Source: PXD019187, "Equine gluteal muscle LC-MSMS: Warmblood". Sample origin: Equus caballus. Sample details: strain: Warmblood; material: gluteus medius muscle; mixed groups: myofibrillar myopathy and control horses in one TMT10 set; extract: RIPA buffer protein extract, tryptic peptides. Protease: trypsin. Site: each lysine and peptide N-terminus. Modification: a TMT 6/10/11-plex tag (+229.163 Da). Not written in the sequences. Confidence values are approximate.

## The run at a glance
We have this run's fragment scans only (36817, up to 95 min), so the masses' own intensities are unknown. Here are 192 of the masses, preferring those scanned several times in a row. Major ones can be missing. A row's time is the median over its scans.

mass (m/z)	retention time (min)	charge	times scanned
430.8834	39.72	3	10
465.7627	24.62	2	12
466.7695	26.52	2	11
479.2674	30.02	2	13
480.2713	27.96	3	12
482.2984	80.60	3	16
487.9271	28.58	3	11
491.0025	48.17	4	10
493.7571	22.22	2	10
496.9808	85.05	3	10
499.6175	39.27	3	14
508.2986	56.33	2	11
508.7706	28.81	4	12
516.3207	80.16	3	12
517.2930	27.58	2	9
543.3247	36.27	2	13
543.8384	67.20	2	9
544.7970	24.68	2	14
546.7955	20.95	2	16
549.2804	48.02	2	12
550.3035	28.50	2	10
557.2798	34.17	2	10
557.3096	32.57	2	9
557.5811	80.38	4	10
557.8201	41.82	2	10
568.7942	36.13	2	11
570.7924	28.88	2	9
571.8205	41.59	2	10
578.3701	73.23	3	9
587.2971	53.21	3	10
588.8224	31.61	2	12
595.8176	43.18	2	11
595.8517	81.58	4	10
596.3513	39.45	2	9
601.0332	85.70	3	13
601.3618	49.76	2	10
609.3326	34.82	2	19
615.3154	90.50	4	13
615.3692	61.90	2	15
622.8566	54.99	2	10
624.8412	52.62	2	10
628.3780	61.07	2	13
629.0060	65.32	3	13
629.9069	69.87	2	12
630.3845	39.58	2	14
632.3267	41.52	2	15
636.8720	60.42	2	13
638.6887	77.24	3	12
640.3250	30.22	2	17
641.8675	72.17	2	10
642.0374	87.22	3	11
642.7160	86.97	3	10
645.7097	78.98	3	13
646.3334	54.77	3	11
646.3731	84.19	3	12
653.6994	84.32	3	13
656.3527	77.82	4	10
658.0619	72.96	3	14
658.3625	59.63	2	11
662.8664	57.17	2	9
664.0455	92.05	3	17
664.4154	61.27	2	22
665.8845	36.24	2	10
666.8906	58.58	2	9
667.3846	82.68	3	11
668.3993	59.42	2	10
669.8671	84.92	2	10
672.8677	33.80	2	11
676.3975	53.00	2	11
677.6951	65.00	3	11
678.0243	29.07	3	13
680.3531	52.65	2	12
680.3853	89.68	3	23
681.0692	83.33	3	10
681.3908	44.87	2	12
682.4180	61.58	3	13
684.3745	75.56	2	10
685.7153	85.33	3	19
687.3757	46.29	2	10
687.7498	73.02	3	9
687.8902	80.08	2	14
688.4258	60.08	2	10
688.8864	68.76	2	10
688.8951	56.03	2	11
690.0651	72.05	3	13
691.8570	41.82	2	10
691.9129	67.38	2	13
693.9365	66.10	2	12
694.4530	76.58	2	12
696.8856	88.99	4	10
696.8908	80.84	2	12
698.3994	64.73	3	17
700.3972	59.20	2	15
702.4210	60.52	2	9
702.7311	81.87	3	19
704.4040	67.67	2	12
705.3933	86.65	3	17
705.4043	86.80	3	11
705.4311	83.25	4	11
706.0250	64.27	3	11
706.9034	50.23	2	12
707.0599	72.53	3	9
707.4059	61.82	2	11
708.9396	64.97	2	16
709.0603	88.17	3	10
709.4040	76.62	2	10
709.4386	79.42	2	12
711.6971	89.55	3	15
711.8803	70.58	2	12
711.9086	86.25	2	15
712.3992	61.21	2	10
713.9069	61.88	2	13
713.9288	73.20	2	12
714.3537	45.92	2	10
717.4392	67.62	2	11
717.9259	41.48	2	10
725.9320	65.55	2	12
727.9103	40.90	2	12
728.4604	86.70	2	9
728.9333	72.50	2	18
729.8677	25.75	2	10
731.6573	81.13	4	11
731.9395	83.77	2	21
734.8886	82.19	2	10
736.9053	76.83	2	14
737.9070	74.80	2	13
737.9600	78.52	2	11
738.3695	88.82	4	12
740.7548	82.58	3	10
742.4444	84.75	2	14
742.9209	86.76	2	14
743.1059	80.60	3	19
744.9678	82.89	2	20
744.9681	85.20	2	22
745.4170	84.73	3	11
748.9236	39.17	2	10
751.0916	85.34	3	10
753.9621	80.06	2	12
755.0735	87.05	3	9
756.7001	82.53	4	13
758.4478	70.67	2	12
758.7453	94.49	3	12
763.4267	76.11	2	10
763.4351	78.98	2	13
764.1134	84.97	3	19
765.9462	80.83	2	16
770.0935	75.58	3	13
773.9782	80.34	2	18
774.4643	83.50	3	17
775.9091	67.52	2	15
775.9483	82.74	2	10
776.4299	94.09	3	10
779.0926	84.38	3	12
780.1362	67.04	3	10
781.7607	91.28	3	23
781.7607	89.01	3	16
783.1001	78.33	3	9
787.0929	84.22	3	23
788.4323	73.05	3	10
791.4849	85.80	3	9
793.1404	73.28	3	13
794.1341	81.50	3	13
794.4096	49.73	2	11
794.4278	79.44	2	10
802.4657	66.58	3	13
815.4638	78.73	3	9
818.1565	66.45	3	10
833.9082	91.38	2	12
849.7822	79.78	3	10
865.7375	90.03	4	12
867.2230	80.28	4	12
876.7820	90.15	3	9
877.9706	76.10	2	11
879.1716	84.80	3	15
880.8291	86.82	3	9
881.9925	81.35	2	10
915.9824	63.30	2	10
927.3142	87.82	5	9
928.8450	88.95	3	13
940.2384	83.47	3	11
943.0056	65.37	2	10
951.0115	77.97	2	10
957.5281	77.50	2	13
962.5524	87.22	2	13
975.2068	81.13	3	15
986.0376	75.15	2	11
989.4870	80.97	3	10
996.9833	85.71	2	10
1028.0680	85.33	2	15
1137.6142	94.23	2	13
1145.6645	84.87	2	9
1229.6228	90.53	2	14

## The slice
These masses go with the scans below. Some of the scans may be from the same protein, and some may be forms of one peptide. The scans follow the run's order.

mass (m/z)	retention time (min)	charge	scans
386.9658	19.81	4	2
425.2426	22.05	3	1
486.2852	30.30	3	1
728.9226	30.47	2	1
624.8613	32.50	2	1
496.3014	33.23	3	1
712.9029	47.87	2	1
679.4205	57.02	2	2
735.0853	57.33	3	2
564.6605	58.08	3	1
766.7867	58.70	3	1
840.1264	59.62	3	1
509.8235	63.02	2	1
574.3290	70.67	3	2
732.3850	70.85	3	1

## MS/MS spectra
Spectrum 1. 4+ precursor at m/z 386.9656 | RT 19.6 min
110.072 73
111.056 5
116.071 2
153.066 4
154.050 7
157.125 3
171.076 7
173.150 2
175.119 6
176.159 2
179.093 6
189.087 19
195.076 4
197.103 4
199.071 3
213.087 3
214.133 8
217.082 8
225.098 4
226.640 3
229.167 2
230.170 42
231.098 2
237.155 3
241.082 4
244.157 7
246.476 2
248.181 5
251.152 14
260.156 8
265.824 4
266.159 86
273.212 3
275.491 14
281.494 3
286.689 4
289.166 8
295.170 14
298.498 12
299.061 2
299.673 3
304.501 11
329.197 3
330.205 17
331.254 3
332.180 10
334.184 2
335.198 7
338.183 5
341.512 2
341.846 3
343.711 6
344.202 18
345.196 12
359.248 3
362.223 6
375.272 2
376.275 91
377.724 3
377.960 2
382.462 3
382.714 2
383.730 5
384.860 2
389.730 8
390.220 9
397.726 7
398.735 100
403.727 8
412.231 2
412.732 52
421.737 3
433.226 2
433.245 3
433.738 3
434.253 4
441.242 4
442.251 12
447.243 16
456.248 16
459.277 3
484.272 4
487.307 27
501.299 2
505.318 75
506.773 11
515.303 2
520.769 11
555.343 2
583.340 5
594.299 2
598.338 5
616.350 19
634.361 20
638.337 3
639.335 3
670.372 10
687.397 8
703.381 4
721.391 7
Interpretation: DRVSHSEEK [99%]
From: Cardiomyopathy-associated protein 5 (CMYA5, A0A3Q2HGQ7)
What each peak is: y1 +K = 376.275, y2 +E = 505.318, y3 +E = 634.361, y4 +S = 721.391, b1 +D = 345.196, b2 +R = 501.299, b2^2+ = 251.152, b4 +VS = 687.397, b4^2+ = 344.202, b5^2+ +H = 412.732, b5^3+ = 275.491, b6^2+ +S = 456.248, b6^3+ = 304.501, b7^2+ +E = 520.769, y1-NH3 = 359.248, y2-H2O = 487.307, y2-H2O^2+ = 244.157, y3-H2O = 616.350, y4-H2O = 703.381, b2-NH3 = 484.272, b3-NH3 = 583.340, b4-NH3 = 670.372, b4-H2O^2+ = 335.198, b5-H2O^2+ = 403.727, b6-H2O^2+ = 447.243, precursor-H2O^4+ = 382.462, precursor-NH3^4+ = 382.714, int. SE-CO = 189.087, int. SH-CO = 197.103, int. SE-H2O = 199.071, int. SE = 217.082, int. SH = 225.098, H immonium = 110.072, cleaved tag = 230.170

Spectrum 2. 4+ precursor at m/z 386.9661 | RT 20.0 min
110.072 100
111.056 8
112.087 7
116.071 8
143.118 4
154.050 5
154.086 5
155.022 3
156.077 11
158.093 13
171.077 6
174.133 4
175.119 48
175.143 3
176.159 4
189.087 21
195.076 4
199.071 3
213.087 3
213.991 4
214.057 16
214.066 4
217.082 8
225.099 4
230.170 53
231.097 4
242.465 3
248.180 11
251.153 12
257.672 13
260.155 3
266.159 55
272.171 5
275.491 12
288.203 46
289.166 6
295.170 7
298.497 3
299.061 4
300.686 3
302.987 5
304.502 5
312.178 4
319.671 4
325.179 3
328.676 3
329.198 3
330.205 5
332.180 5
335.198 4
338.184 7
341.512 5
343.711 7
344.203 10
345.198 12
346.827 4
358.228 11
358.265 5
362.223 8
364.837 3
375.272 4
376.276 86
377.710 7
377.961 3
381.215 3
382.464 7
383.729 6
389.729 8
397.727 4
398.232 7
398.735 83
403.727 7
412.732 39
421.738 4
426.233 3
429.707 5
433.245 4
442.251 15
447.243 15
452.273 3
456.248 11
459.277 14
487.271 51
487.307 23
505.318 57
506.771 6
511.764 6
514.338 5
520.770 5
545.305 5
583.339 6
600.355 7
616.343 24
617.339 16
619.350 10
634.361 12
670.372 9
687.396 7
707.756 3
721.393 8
Same precursor as scan 1 and at about the same time. Recurring here: that scan's b5^3+, b6^2+, b6^3+, b7^2+, y1, y2, y3 and y4.
Interpretation: DRVSHSEEK [99%]
From: Cardiomyopathy-associated protein 5 (CMYA5, A0A3Q2HGQ7)
What each peak is: y1 +K = 376.276, y2 +E = 505.318, y3 +E = 634.361, y4 +S = 721.393, b1 +D = 345.198, b2^2+ +R = 251.153, b3^2+ +V = 300.686, b4 +S = 687.396, b4^2+ = 344.203, b5^2+ +H = 412.732, b5^3+ = 275.491, b6^2+ +S = 456.248, b6^3+ = 304.502, b7^2+ +E = 520.770, y1-H2O = 358.265, y2-H2O = 487.307, y3-H2O = 616.343, y3-NH3 = 617.339, b3-NH3 = 583.339, b4-NH3 = 670.372, b4-H2O^2+ = 335.198, b5-H2O^2+ = 403.727, b6-H2O^2+ = 447.243, b7-H2O^2+ = 511.764, precursor-H2O^4+ = 382.464, int. SE-CO = 189.087, int. SE-H2O = 199.071, int. SE = 217.082, int. SH = 225.099, H immonium = 110.072, R-NH3 immonium = 112.087, cleaved tag = 230.170

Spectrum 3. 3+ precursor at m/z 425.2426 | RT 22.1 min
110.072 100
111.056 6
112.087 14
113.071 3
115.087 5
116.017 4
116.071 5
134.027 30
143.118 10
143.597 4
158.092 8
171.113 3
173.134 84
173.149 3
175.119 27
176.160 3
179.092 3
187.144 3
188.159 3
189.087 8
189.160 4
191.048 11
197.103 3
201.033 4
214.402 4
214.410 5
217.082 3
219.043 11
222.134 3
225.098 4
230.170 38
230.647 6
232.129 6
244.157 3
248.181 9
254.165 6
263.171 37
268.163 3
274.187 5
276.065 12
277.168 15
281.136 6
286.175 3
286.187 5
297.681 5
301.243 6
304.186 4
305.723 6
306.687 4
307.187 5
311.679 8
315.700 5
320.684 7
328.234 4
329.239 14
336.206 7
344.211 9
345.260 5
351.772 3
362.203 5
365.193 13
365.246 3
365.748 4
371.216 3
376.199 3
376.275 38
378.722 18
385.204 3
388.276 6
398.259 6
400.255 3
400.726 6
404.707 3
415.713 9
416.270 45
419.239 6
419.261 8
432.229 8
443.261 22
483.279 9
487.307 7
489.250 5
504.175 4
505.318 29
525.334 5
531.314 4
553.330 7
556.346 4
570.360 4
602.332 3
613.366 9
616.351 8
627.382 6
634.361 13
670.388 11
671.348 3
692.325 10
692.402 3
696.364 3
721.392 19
Compared with scan 1, this peptide measures about 271.13 Da lighter. Recurring here: that scan's y1, y2, y3 and y4. Moved by the same mass, divided by the ion's charge: scan 1's b4 to 416.270 (b2 here), b5^2+ to 277.168 (b3^2+ here), b6^2+ to 320.684 (b4^2+ here), b7^2+ to 385.204 (b5^2+ here).
Interpretation: VSHSEEK [99%]
From: Cardiomyopathy-associated protein 5 (CMYA5, A0A3Q2HGQ7)
What each peak is: y1 +K = 376.275, y2 +E = 505.318, y3 +E = 634.361, y4 +S = 721.392, b1 +V = 329.239, b2 +S = 416.270, b3 +H = 553.330, b3^2+ = 277.168, b4^2+ +S = 320.684, b5^2+ +E = 385.204, y2-H2O = 487.307, y2-H2O^2+ = 244.157, y3-H2O = 616.351, b2-H2O = 398.259, b3-H2O^2+ = 268.163, b4-H2O^2+ = 311.679, b5-H2O^2+ = 376.199, a1 = 301.243, a2 = 388.276, a3 = 525.334, precursor-H2O^3+ = 419.239, H immonium = 110.072, cleaved tag = 230.170

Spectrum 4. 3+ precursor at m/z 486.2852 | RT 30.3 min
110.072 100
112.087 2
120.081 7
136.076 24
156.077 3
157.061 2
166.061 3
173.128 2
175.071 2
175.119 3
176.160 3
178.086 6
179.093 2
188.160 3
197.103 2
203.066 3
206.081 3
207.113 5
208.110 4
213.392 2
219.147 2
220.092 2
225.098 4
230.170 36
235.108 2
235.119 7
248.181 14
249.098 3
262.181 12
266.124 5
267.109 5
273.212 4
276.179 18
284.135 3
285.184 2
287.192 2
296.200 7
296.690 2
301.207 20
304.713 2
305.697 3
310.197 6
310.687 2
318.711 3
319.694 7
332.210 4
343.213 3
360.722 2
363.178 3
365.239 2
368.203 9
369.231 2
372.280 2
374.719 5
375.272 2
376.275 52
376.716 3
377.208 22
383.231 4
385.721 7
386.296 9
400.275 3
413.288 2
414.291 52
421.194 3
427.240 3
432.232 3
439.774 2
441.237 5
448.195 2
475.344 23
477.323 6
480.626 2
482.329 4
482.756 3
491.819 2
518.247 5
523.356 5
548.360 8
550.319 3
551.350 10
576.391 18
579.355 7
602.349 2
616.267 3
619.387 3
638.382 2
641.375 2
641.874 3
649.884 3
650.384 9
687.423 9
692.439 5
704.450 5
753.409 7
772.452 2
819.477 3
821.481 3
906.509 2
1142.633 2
Interpretation: ALHSDQTVK [99%]
From: Cardiomyopathy-associated protein 5 (CMYA5, A0A3Q2HGQ7)
What each peak is: y1 +K = 376.275, y2 +V = 475.344, y3 +T = 576.391, y4 +Q = 704.450, y5 +D = 819.477, y6 +S = 906.509, b1 +A = 301.207, b2 +L = 414.291, b3 +H = 551.350, b3^2+ = 276.179, b4 +S = 638.382, b4^2+ = 319.694, b5 +D = 753.409, b5^2+ = 377.208, b6^2+ +Q = 441.237, y4-NH3 = 687.423, b4-H2O^2+ = 310.687, b5-H2O^2+ = 368.203, b6-H2O^2+ = 432.232, b7-H2O^2+ = 482.756, a1 = 273.212, a2 = 386.296, a3 = 523.356, int. SD-CO = 175.071, int. HS-CO = 197.103, int. SD = 203.066, int. HS = 225.098, H immonium = 110.072, cleaved tag = 230.170

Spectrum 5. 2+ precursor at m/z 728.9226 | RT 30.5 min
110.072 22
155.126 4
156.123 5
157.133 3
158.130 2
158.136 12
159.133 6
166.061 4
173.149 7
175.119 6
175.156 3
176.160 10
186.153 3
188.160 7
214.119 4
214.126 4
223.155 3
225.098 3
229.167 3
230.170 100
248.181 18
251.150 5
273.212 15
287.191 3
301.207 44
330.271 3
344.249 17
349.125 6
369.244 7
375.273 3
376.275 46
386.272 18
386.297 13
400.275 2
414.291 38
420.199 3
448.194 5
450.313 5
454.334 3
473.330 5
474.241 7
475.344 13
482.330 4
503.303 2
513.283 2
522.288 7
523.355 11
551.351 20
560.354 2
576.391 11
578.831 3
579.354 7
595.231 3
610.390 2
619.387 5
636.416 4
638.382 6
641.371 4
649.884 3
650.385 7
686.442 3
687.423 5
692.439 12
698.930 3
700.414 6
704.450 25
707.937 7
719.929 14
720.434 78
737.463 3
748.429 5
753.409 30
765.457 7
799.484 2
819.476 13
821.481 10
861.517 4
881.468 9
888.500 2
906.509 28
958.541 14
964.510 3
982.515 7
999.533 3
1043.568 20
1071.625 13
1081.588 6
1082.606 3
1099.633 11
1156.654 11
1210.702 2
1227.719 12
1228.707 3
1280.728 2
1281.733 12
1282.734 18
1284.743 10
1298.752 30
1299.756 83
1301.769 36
Same neutral mass as scan 4, at another charge and at about the same time. Recurring here: that scan's b4, b5, y1, y2, y3, y4, y5 and y6.
Interpretation: ALHSDQTVK [99%]
From: Cardiomyopathy-associated protein 5 (CMYA5, A0A3Q2HGQ7)
What each peak is: y1 +K = 376.275, y2 +V = 475.344, y3 +T = 576.391, y4 +Q = 704.450, y5 +D = 819.476, y6 +S = 906.509, y7 +H = 1043.568, y7^2+ = 522.288, y8 +L = 1156.654, y8^2+ = 578.831, b1 +A = 301.207, b2 +L = 414.291, b3 +H = 551.351, b4 +S = 638.382, b5 +D = 753.409, b6 +Q = 881.468, b7 +T = 982.515, b8 +V = 1081.588, y4-H2O = 686.442, y4-NH3 = 687.423, y6-H2O = 888.500, y7-H2O^2+ = 513.283, b7-H2O = 964.510, a1 = 273.212, a2 = 386.297, a3 = 523.355, a4 = 610.390, precursor-H2O^2+ = 719.929, int. LH-CO = 223.155, int. HS = 225.098, int. LH = 251.150, H immonium = 110.072, cleaved tag = 230.170, b8 iso1 = 1082.606

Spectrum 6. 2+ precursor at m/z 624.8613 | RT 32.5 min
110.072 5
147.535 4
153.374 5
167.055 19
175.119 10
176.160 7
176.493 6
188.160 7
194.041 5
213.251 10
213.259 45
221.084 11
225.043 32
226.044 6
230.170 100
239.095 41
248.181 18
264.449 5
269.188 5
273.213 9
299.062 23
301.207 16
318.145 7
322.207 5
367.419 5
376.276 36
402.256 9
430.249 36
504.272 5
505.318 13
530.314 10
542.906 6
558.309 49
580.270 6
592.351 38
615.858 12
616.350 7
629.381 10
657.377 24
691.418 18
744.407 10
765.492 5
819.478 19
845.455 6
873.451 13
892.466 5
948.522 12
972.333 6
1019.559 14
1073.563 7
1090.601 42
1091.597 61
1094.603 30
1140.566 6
Interpretation: AEQVSEK [99%]
From: Cardiomyopathy-associated protein 5 (CMYA5, A0A3Q2HGQ7)
What each peak is: y1 +K = 376.276, y2 +E = 505.318, y3 +S = 592.351, y4 +V = 691.418, y5 +Q = 819.478, y6 +E = 948.522, b1 +A = 301.207, b2 +E = 430.249, b3 +Q = 558.309, b4 +V = 657.377, b5 +S = 744.407, b6 +E = 873.451, a1 = 273.213, a2 = 402.256, a3 = 530.314, a4 = 629.381, a6 = 845.455, precursor-H2O^2+ = 615.858, precursor-NH3^2+ = 616.350, cleaved tag = 230.170

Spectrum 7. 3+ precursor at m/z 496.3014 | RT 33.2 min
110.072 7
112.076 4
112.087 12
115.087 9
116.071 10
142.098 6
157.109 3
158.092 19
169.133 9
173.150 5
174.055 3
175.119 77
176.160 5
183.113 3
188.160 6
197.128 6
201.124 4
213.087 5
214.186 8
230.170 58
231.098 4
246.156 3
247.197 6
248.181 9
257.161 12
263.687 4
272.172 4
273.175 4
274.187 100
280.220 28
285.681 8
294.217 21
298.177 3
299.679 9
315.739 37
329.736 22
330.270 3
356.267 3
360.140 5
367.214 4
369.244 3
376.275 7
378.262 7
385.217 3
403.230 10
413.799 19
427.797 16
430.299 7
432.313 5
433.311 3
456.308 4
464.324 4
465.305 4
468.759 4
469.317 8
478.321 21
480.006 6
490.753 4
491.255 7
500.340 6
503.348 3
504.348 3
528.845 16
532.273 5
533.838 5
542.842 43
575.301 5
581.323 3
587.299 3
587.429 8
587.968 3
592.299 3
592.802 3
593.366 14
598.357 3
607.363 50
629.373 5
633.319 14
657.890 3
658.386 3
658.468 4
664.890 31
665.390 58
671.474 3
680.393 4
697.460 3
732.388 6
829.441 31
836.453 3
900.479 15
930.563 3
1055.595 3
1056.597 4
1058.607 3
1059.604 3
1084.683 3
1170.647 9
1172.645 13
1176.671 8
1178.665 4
Interpretation: KAPVTEEVR [99%]
From: Cardiomyopathy-associated protein 5 (CMYA5, A0A3Q2HGQ7)
What each peak is: y1 +R = 175.119, y2 +V = 274.187, y3 +E = 403.230, y4 +E = 532.273, y5 +T = 633.319, y6 +V = 732.388, y7 +P = 829.441, y8 +A = 900.479, b1 +K = 587.429, b1^2+ = 294.217, b2 +A = 658.468, b2^2+ = 329.736, b3^2+ +P = 378.262, b4^2+ +V = 427.797, b5^2+ +T = 478.321, b6 +E = 1084.683, b6^2+ = 542.842, b7^2+ +E = 607.363, y1-H2O = 157.109, y1-NH3 = 158.092, y2-NH3 = 257.161, y3-H2O = 385.217, b5-H2O^2+ = 469.317, b6-H2O^2+ = 533.838, b7-H2O^2+ = 598.357, int. PV-CO = 169.133, int. VT-H2O = 183.113, int. PV = 197.128, int. VT = 201.124, int. TE-H2O = 213.087, int. TE = 231.098, int. PVT = 298.177, int. TEE = 360.140, R-NH3 immonium = 112.087, cleaved tag = 230.170

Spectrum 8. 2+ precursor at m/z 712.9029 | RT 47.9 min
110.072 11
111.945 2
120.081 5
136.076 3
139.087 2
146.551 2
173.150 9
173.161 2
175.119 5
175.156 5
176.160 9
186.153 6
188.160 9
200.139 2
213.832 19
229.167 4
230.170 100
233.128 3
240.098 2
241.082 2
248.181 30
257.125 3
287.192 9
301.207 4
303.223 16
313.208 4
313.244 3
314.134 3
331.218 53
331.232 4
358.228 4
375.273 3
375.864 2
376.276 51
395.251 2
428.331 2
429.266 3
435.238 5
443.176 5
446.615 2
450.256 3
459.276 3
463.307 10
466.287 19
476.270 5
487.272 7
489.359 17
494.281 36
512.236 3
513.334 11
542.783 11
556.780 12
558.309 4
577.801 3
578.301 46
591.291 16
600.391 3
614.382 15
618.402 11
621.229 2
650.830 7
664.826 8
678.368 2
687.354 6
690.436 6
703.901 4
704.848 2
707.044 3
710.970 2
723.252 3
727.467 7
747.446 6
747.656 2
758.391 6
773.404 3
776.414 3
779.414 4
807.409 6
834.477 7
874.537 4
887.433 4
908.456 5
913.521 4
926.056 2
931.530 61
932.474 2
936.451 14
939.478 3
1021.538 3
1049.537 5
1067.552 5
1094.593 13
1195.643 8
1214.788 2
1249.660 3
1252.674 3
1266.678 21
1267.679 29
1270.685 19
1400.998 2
Interpretation: TYPSEEIK [99%]
From: Cardiomyopathy-associated protein 5 (CMYA5, A0A3Q2HGQ7)
What each peak is: y1 +K = 376.276, y2 +I = 489.359, y3 +E = 618.402, y4 +E = 747.446, y5 +S = 834.477, y6 +P = 931.530, y7 +Y = 1094.593, b1 +T = 331.218, b2 +Y = 494.281, b4 +PS = 678.368, b5 +E = 807.409, b6 +E = 936.451, b7 +I = 1049.537, y3-H2O = 600.391, y6-H2O = 913.521, b2-H2O = 476.270, a1 = 303.223, a5 = 779.414, a6 = 908.456, a7 = 1021.538, precursor-H2O^2+ = 703.901, int. PSE = 314.134, int. PSEE = 443.176, Y immonium = 136.076, cleaved tag = 230.170
Probable second peptide in the scan: QAEEAEEQSNVNLSK/3 at m/z 712.04, with b2 = 429.266, y2 = 463.307, b3 = 558.309, b4 = 687.354, y4 = 690.436, b5 = 758.391, b6 = 887.433

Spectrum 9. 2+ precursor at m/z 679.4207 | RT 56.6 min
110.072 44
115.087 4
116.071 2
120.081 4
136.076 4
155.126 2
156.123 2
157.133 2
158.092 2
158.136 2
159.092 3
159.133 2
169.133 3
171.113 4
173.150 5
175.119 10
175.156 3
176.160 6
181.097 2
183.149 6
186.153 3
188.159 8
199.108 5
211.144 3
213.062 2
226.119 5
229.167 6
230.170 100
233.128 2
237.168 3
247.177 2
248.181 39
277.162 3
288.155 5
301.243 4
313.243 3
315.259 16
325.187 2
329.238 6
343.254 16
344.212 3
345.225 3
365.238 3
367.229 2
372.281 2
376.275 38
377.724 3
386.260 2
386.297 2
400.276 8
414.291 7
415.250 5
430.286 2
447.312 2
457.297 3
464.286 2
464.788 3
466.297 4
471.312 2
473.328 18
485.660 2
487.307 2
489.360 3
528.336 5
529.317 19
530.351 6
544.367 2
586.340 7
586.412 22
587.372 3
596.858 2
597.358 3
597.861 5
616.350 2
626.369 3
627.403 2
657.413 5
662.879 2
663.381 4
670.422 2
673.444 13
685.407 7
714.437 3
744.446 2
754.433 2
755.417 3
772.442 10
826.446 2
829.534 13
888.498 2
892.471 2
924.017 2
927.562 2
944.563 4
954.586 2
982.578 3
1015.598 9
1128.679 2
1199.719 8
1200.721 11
Interpretation: IADGVSPLK [99%]
From: Cardiomyopathy-associated protein 5 (CMYA5, A0A3Q2HGQ7)
What each peak is: y1 +K = 376.275, y2 +L = 489.360, y3 +P = 586.412, y4 +S = 673.444, y6 +GV = 829.534, y7 +D = 944.563, y8 +A = 1015.598, b1 +I = 343.254, b2 +A = 414.291, b3 +D = 529.317, b4 +G = 586.340, b5 +V = 685.407, b6 +S = 772.442, b8 +PL = 982.578, b6-H2O = 754.433, a1 = 315.259, a2 = 386.297, a5 = 657.413, a6 = 744.446, a8 = 954.586, precursor-H2O^2+ = 670.422, cleaved tag = 230.170

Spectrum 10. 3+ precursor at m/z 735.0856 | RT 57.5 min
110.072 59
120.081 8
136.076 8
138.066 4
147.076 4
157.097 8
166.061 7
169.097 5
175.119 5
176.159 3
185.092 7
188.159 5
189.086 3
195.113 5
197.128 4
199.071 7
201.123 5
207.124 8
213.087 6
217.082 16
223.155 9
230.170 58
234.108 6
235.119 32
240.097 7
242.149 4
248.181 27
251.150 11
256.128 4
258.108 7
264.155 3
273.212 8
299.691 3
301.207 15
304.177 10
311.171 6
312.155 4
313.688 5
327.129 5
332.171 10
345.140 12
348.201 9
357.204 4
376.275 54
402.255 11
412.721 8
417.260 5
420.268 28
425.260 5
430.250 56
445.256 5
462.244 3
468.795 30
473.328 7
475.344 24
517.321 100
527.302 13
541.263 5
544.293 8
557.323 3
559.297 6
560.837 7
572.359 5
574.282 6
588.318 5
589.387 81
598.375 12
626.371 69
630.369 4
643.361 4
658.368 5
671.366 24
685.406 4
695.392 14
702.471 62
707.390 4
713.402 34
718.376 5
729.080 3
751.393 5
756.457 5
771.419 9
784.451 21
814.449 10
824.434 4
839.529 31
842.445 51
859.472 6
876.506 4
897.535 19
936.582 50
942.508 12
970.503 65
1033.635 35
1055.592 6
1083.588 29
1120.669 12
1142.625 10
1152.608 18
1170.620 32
Interpretation: AEPVSEQLSPPHLNVK [99%]
From: Cardiomyopathy-associated protein 5 (CMYA5, A0A3Q2HGQ7)
What each peak is: y1 +K = 376.275, y2 +V = 475.344, y3 +N = 589.387, y4 +L = 702.471, y5 +H = 839.529, y5^2+ = 420.268, y6 +P = 936.582, y6^2+ = 468.795, y7 +P = 1033.635, y7^2+ = 517.321, y8 +S = 1120.669, y8^2+ = 560.837, b1 +A = 301.207, b2 +E = 430.250, b3 +P = 527.302, b4 +V = 626.371, b5 +S = 713.402, b6 +E = 842.445, b7 +Q = 970.503, b8 +L = 1083.588, b9 +S = 1170.620, b12^2+ +PPH = 751.393, y3-NH3 = 572.359, b5-H2O = 695.392, b6-H2O = 824.434, b9-H2O = 1152.608, a1 = 273.212, a2 = 402.255, a4 = 598.375, a5 = 685.406, a6 = 814.449, a7 = 942.508, a8 = 1055.592, a9 = 1142.625, precursor-H2O^3+ = 729.080, int. SP-CO = 157.097, int. SP = 185.092, int. SE-CO = 189.086, int. PP = 195.113, int. PV = 197.128, int. SE-H2O = 199.071, int. LS = 201.123, int. PH-CO = 207.124, int. SE = 217.082, int. HL-CO = 223.155, int. PH = 235.119, int. EQ-H2O = 240.097, int. QL = 242.149, int. HL = 251.150, int. EQ = 258.108, int. SEQ-H2O = 327.129, int. PPH = 332.171, int. SEQ = 345.140, int. PHL = 348.201, int. PPHL = 445.256, int. PHLN = 462.244, int. PVSEQ = 541.263, int. PPHLN = 559.297, int. PPHLNV = 658.368, H immonium = 110.072, cleaved tag = 230.170

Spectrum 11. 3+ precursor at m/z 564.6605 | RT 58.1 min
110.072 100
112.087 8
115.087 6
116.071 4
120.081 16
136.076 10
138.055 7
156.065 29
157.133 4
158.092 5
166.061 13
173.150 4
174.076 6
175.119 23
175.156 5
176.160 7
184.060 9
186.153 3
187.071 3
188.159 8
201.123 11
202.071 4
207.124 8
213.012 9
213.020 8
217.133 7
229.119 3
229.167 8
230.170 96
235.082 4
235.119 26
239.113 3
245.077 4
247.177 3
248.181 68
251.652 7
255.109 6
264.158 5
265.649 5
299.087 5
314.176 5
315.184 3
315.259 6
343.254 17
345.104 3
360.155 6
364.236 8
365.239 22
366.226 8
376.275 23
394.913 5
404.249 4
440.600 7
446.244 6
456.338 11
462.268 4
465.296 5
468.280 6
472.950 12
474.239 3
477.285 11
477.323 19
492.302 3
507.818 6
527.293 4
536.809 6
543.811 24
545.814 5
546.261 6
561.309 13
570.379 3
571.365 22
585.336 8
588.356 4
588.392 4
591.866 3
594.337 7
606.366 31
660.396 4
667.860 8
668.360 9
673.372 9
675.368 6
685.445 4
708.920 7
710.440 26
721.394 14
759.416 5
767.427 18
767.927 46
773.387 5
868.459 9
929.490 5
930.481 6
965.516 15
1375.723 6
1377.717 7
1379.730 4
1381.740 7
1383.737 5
Interpretation: ILDRPFDETK [99%]
From: Cardiomyopathy-associated protein 5 (CMYA5, A0A3Q2HGQ7)
What each peak is: y1 +K = 376.275, y2 +T = 477.323, y3 +E = 606.366, y4 +D = 721.394, y5 +F = 868.459, y6 +P = 965.516, y7^2+ +R = 561.309, y9^2+ +LD = 675.368, b1 +I = 343.254, b2 +L = 456.338, b3 +D = 571.365, b4^2+ +R = 364.236, b7^2+ +PFD = 543.811, y3-H2O = 588.356, b4-NH3 = 710.440, b5-NH3^2+ = 404.249, a1 = 315.259, int. PFD = 360.155, R-NH3 immonium = 112.087, F immonium = 120.081, cleaved tag = 230.170

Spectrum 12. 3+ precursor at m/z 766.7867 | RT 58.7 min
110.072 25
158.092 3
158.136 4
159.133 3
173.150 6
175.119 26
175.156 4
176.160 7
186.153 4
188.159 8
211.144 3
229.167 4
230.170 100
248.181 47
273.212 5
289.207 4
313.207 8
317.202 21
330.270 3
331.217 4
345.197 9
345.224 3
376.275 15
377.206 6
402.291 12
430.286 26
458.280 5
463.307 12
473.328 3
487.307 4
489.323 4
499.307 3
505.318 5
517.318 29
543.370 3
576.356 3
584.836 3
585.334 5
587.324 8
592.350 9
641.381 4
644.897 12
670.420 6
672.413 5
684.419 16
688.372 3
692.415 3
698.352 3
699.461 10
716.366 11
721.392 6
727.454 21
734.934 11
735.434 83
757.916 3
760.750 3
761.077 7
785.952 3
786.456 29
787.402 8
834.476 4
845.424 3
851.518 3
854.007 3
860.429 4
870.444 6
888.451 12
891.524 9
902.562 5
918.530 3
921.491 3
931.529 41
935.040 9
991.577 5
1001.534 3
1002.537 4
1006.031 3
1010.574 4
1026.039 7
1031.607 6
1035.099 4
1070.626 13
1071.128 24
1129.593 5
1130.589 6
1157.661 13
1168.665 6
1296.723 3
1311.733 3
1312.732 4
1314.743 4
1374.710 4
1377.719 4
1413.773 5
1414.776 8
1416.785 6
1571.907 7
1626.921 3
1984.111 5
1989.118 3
Interpretation: SISPLPGEKPLEESK [99%]
From: Cardiomyopathy-associated protein 5 (CMYA5, A0A3Q2HGQ7)
What each peak is: y1 +K = 376.275, y2 +S = 463.307, y3 +E = 592.350, y4 +E = 721.392, y5 +L = 834.476, y6 +P = 931.529, y7^2+ +K = 644.897, y10 +PGE = 1571.907, y10^2+ = 786.456, y12^2+ +PL = 891.524, y13^2+ +S = 935.040, y14^2+ +I = 991.577, b1 +S = 317.202, b2 +I = 430.286, b3 +S = 517.318, b5 +PL = 727.454, b8 +PGE = 1010.574, b9^2+ +K = 684.419, b12^2+ +PLE = 854.007, b13^2+ +E = 918.530, b3-H2O = 499.307, a1 = 289.207, a2 = 402.291, a3 = 489.323, a5 = 699.461, int. PGEK = 641.381, int. PLPGEK = 851.518, cleaved tag = 230.170

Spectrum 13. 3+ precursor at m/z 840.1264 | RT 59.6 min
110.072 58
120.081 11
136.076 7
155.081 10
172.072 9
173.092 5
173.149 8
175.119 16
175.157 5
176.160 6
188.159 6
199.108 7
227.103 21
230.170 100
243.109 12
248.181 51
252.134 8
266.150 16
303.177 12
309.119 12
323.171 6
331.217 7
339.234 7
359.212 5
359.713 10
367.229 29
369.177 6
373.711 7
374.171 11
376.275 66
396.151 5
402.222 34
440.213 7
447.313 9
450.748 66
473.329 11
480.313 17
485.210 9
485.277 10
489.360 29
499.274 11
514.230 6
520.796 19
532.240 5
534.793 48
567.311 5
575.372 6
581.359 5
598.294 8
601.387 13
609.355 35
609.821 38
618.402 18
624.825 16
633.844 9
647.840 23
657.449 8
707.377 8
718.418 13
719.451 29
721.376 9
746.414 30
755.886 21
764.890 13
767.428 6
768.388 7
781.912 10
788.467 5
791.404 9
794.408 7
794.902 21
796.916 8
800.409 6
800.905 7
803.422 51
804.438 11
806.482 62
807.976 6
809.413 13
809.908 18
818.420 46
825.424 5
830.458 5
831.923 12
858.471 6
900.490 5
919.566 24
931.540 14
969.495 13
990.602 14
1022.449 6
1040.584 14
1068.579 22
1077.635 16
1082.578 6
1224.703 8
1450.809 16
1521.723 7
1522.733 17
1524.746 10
Interpretation: HIEHGPPAPEFSALSTEIK [99%]
From: Cardiomyopathy-associated protein 5 (CMYA5, A0A3Q2HGQ7)
What each peak is: y1 +K = 376.275, y2 +I = 489.360, y3 +E = 618.402, y4 +T = 719.451, y5 +S = 806.482, y6 +L = 919.566, y7 +A = 990.602, y8 +S = 1077.635, y9 +F = 1224.703, y11 +PE = 1450.809, y14^2+ +PPA = 858.471, b1 +H = 367.229, b2 +I = 480.313, b3 +E = 609.355, b4 +H = 746.414, b4^2+ = 373.711, b5^2+ +G = 402.222, b6 +P = 900.490, b6^2+ = 450.748, b7^2+ +P = 499.274, b8 +A = 1068.579, b8^2+ = 534.793, b10^2+ +PE = 647.840, b11^2+ +F = 721.376, b12^2+ +S = 764.890, b13^2+ +A = 800.409, y5-H2O = 788.467, b12-H2O^2+ = 755.886, b13-H2O^2+ = 791.404, a1 = 339.234, a3 = 581.359, a4 = 718.418, a8 = 1040.584, int. GP = 155.081, int. PE-CO = 199.108, int. PE = 227.103, int. GPP = 252.134, int. PPA = 266.150, int. GPPA = 323.171, int. PEF = 374.171, int. PEFSA = 532.240, H immonium = 110.072, F immonium = 120.081, cleaved tag = 230.170, b13^2+ iso1 = 800.905

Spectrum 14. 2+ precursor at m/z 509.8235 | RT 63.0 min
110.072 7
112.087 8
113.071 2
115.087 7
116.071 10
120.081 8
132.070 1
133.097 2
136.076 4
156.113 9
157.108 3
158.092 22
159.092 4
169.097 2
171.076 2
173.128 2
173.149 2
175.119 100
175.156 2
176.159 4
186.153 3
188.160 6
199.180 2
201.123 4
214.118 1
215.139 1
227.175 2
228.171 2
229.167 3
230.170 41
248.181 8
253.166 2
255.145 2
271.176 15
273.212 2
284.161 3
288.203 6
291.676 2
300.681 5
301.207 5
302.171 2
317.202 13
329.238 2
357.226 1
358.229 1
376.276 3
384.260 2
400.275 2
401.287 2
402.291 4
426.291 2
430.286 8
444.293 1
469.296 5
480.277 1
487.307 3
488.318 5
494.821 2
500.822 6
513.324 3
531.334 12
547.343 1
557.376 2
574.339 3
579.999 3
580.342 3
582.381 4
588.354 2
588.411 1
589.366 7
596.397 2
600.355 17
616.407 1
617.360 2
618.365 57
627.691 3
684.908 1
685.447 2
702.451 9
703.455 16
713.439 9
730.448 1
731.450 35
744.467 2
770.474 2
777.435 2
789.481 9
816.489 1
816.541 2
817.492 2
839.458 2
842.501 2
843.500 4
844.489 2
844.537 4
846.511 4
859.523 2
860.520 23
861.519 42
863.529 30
Interpretation: SLTSLLR [99%]
From: Cardiomyopathy-associated protein 5 (CMYA5, A0A3Q2HGQ7)
What each peak is: y1 +R = 175.119, y2 +L = 288.203, y3 +L = 401.287, y4 +S = 488.318, y5 +T = 589.366, y6 +L = 702.451, b1 +S = 317.202, b2 +L = 430.286, b3 +T = 531.334, b4 +S = 618.365, b5 +L = 731.450, b6 +L = 844.537, y1-H2O = 157.108, y1-NH3 = 158.092, y2-NH3 = 271.176, y3-NH3 = 384.260, b3-H2O = 513.324, b4-H2O = 600.355, b5-H2O = 713.439, a2 = 402.291, a5 = 703.455, a6 = 816.541, precursor-H2O^2+ = 500.822, int. SL-CO = 173.128, int. LL-CO = 199.180, int. SL = 201.123, int. LT = 215.139, int. LL = 227.175, int. LTS-H2O = 284.161, int. LTS = 302.171, R-NH3 immonium = 112.087, cleaved tag = 230.170

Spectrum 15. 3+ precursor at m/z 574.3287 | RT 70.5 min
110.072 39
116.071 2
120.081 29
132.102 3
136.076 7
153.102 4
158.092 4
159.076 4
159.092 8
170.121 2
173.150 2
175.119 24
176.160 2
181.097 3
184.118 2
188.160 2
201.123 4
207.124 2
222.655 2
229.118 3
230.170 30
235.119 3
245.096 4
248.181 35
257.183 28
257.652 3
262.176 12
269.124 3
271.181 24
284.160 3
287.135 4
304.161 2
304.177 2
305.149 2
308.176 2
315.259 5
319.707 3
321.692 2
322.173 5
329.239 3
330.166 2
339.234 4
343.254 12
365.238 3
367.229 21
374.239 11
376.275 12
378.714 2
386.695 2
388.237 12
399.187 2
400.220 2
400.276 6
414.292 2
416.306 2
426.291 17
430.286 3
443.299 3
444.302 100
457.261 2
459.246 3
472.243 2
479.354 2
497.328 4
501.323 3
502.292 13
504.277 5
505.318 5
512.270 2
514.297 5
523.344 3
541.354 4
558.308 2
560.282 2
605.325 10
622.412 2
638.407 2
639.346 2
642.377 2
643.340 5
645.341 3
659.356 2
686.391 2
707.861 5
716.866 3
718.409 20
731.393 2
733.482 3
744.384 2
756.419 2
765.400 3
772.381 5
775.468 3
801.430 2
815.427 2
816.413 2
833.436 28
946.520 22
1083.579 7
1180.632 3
Interpretation: LTPPHLDLTSLER [99%]
From: Cardiomyopathy-associated protein 5 (CMYA5, A0A3Q2HGQ7)
What each peak is: y1 +R = 175.119, y2 +E = 304.161, y4 +SL = 504.277, y5 +T = 605.325, y6 +L = 718.409, y7 +D = 833.436, y8 +L = 946.520, y9 +H = 1083.579, y10 +P = 1180.632, y11^2+ +P = 639.346, b1 +L = 343.254, b2 +T = 444.302, b3 +P = 541.354, b4 +P = 638.407, b5 +H = 775.468, b5^2+ = 388.237, b7^2+ +LD = 502.292, y1-NH3 = 158.092, y2-NH3 = 287.135, y3-NH3 = 400.220, y7-H2O = 815.427, y7-NH3 = 816.413, b2-H2O = 426.291, b3-H2O = 523.344, a1 = 315.259, a2 = 416.306, int. SL = 201.123, int. PH-CO = 207.124, int. LD = 229.118, int. PH = 235.119, int. DLT = 330.166, int. PPHLD = 560.282, H immonium = 110.072, cleaved tag = 230.170

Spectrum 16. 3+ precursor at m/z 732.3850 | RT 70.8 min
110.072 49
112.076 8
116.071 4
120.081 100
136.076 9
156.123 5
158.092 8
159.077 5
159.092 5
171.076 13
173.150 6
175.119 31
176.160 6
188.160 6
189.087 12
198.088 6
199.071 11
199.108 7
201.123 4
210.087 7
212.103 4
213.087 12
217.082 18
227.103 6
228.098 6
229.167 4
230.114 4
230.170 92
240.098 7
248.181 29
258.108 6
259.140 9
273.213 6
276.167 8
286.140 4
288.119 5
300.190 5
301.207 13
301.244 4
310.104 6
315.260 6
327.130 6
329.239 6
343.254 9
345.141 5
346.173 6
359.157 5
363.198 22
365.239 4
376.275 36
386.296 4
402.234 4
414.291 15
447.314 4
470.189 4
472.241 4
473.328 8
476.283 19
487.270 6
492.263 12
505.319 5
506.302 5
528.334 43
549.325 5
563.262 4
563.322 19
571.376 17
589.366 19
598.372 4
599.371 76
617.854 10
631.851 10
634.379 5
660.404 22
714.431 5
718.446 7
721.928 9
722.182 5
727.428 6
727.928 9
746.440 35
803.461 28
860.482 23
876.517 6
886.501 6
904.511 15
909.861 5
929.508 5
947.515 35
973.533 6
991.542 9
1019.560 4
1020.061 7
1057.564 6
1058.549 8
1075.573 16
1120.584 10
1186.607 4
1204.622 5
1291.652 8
Interpretation: AINAFGTSEQSEAALISTR [99%]
From: Cardiomyopathy-associated protein 5 (CMYA5, A0A3Q2HGQ7)
What each peak is: y1 +R = 175.119, y2 +T = 276.167, y3 +S = 363.198, y4 +I = 476.283, y5 +L = 589.366, y6 +A = 660.404, y8 +EA = 860.482, y9 +S = 947.515, y10 +Q = 1075.573, y11 +E = 1204.622, y12 +S = 1291.652, b1 +A = 301.207, b2 +I = 414.291, b3 +N = 528.334, b4 +A = 599.371, b5 +F = 746.440, b6 +G = 803.461, b7 +T = 904.511, b8 +S = 991.542, b9 +E = 1120.584, y1-NH3 = 158.092, y2-NH3 = 259.140, y3-NH3 = 346.173, y9-H2O = 929.508, y10-H2O = 1057.564, y10-NH3 = 1058.549, y11-H2O = 1186.607, b7-H2O = 886.501, b8-H2O = 973.533, a1 = 273.213, a2 = 386.296, a4 = 571.376, a5 = 718.446, a7 = 876.517, int. GT = 159.077, int. TS-H2O = 171.076, int. TS = 189.087, int. SE-H2O = 199.071, int. IS = 201.123, int. SE = 217.082, int. EQ-CO = 230.114, int. EQ-H2O = 240.098, int. EQ = 258.108, int. SEA = 288.119, int. SEQ-H2O = 327.130, int. SEQ = 345.141, int. SEAA = 359.157, F immonium = 120.081, cleaved tag = 230.170

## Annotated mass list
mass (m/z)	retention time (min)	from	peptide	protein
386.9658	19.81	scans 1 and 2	DRVSHSEEK	CMYA5
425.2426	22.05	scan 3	VSHSEEK	CMYA5
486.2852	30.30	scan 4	ALHSDQTVK	CMYA5
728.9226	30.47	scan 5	ALHSDQTVK	CMYA5
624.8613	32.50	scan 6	AEQVSEK	CMYA5
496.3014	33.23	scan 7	KAPVTEEVR	CMYA5
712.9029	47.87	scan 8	TYPSEEIK	CMYA5
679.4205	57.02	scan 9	IADGVSPLK	CMYA5
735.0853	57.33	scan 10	AEPVSEQLSPPHLNVK	CMYA5
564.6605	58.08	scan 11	ILDRPFDETK	CMYA5
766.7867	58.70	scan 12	SISPLPGEKPLEESK	CMYA5
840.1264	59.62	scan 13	HIEHGPPAPEFSALSTEIK	CMYA5
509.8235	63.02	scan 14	SLTSLLR	CMYA5
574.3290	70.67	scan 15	LTPPHLDLTSLER	CMYA5
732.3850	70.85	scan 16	AINAFGTSEQSEAALISTR	CMYA5

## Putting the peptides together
- Scans 1, 2, 3, 4, 5, 6, 7, 8, 9, 10, 11, 12, 13, 14, 15 and 16: 14 peptides of Cardiomyopathy-associated protein 5 (CMYA5, A0A3Q2HGQ7). These scans cover residues 315-321, 482-501, 575-590, 1126-1134, 1641-1659, 2146-2154, 2299-2306, 2414-2428, 2987-2995, 3028-3037, 3564-3572 and 4120-4138 of its 4311 residues.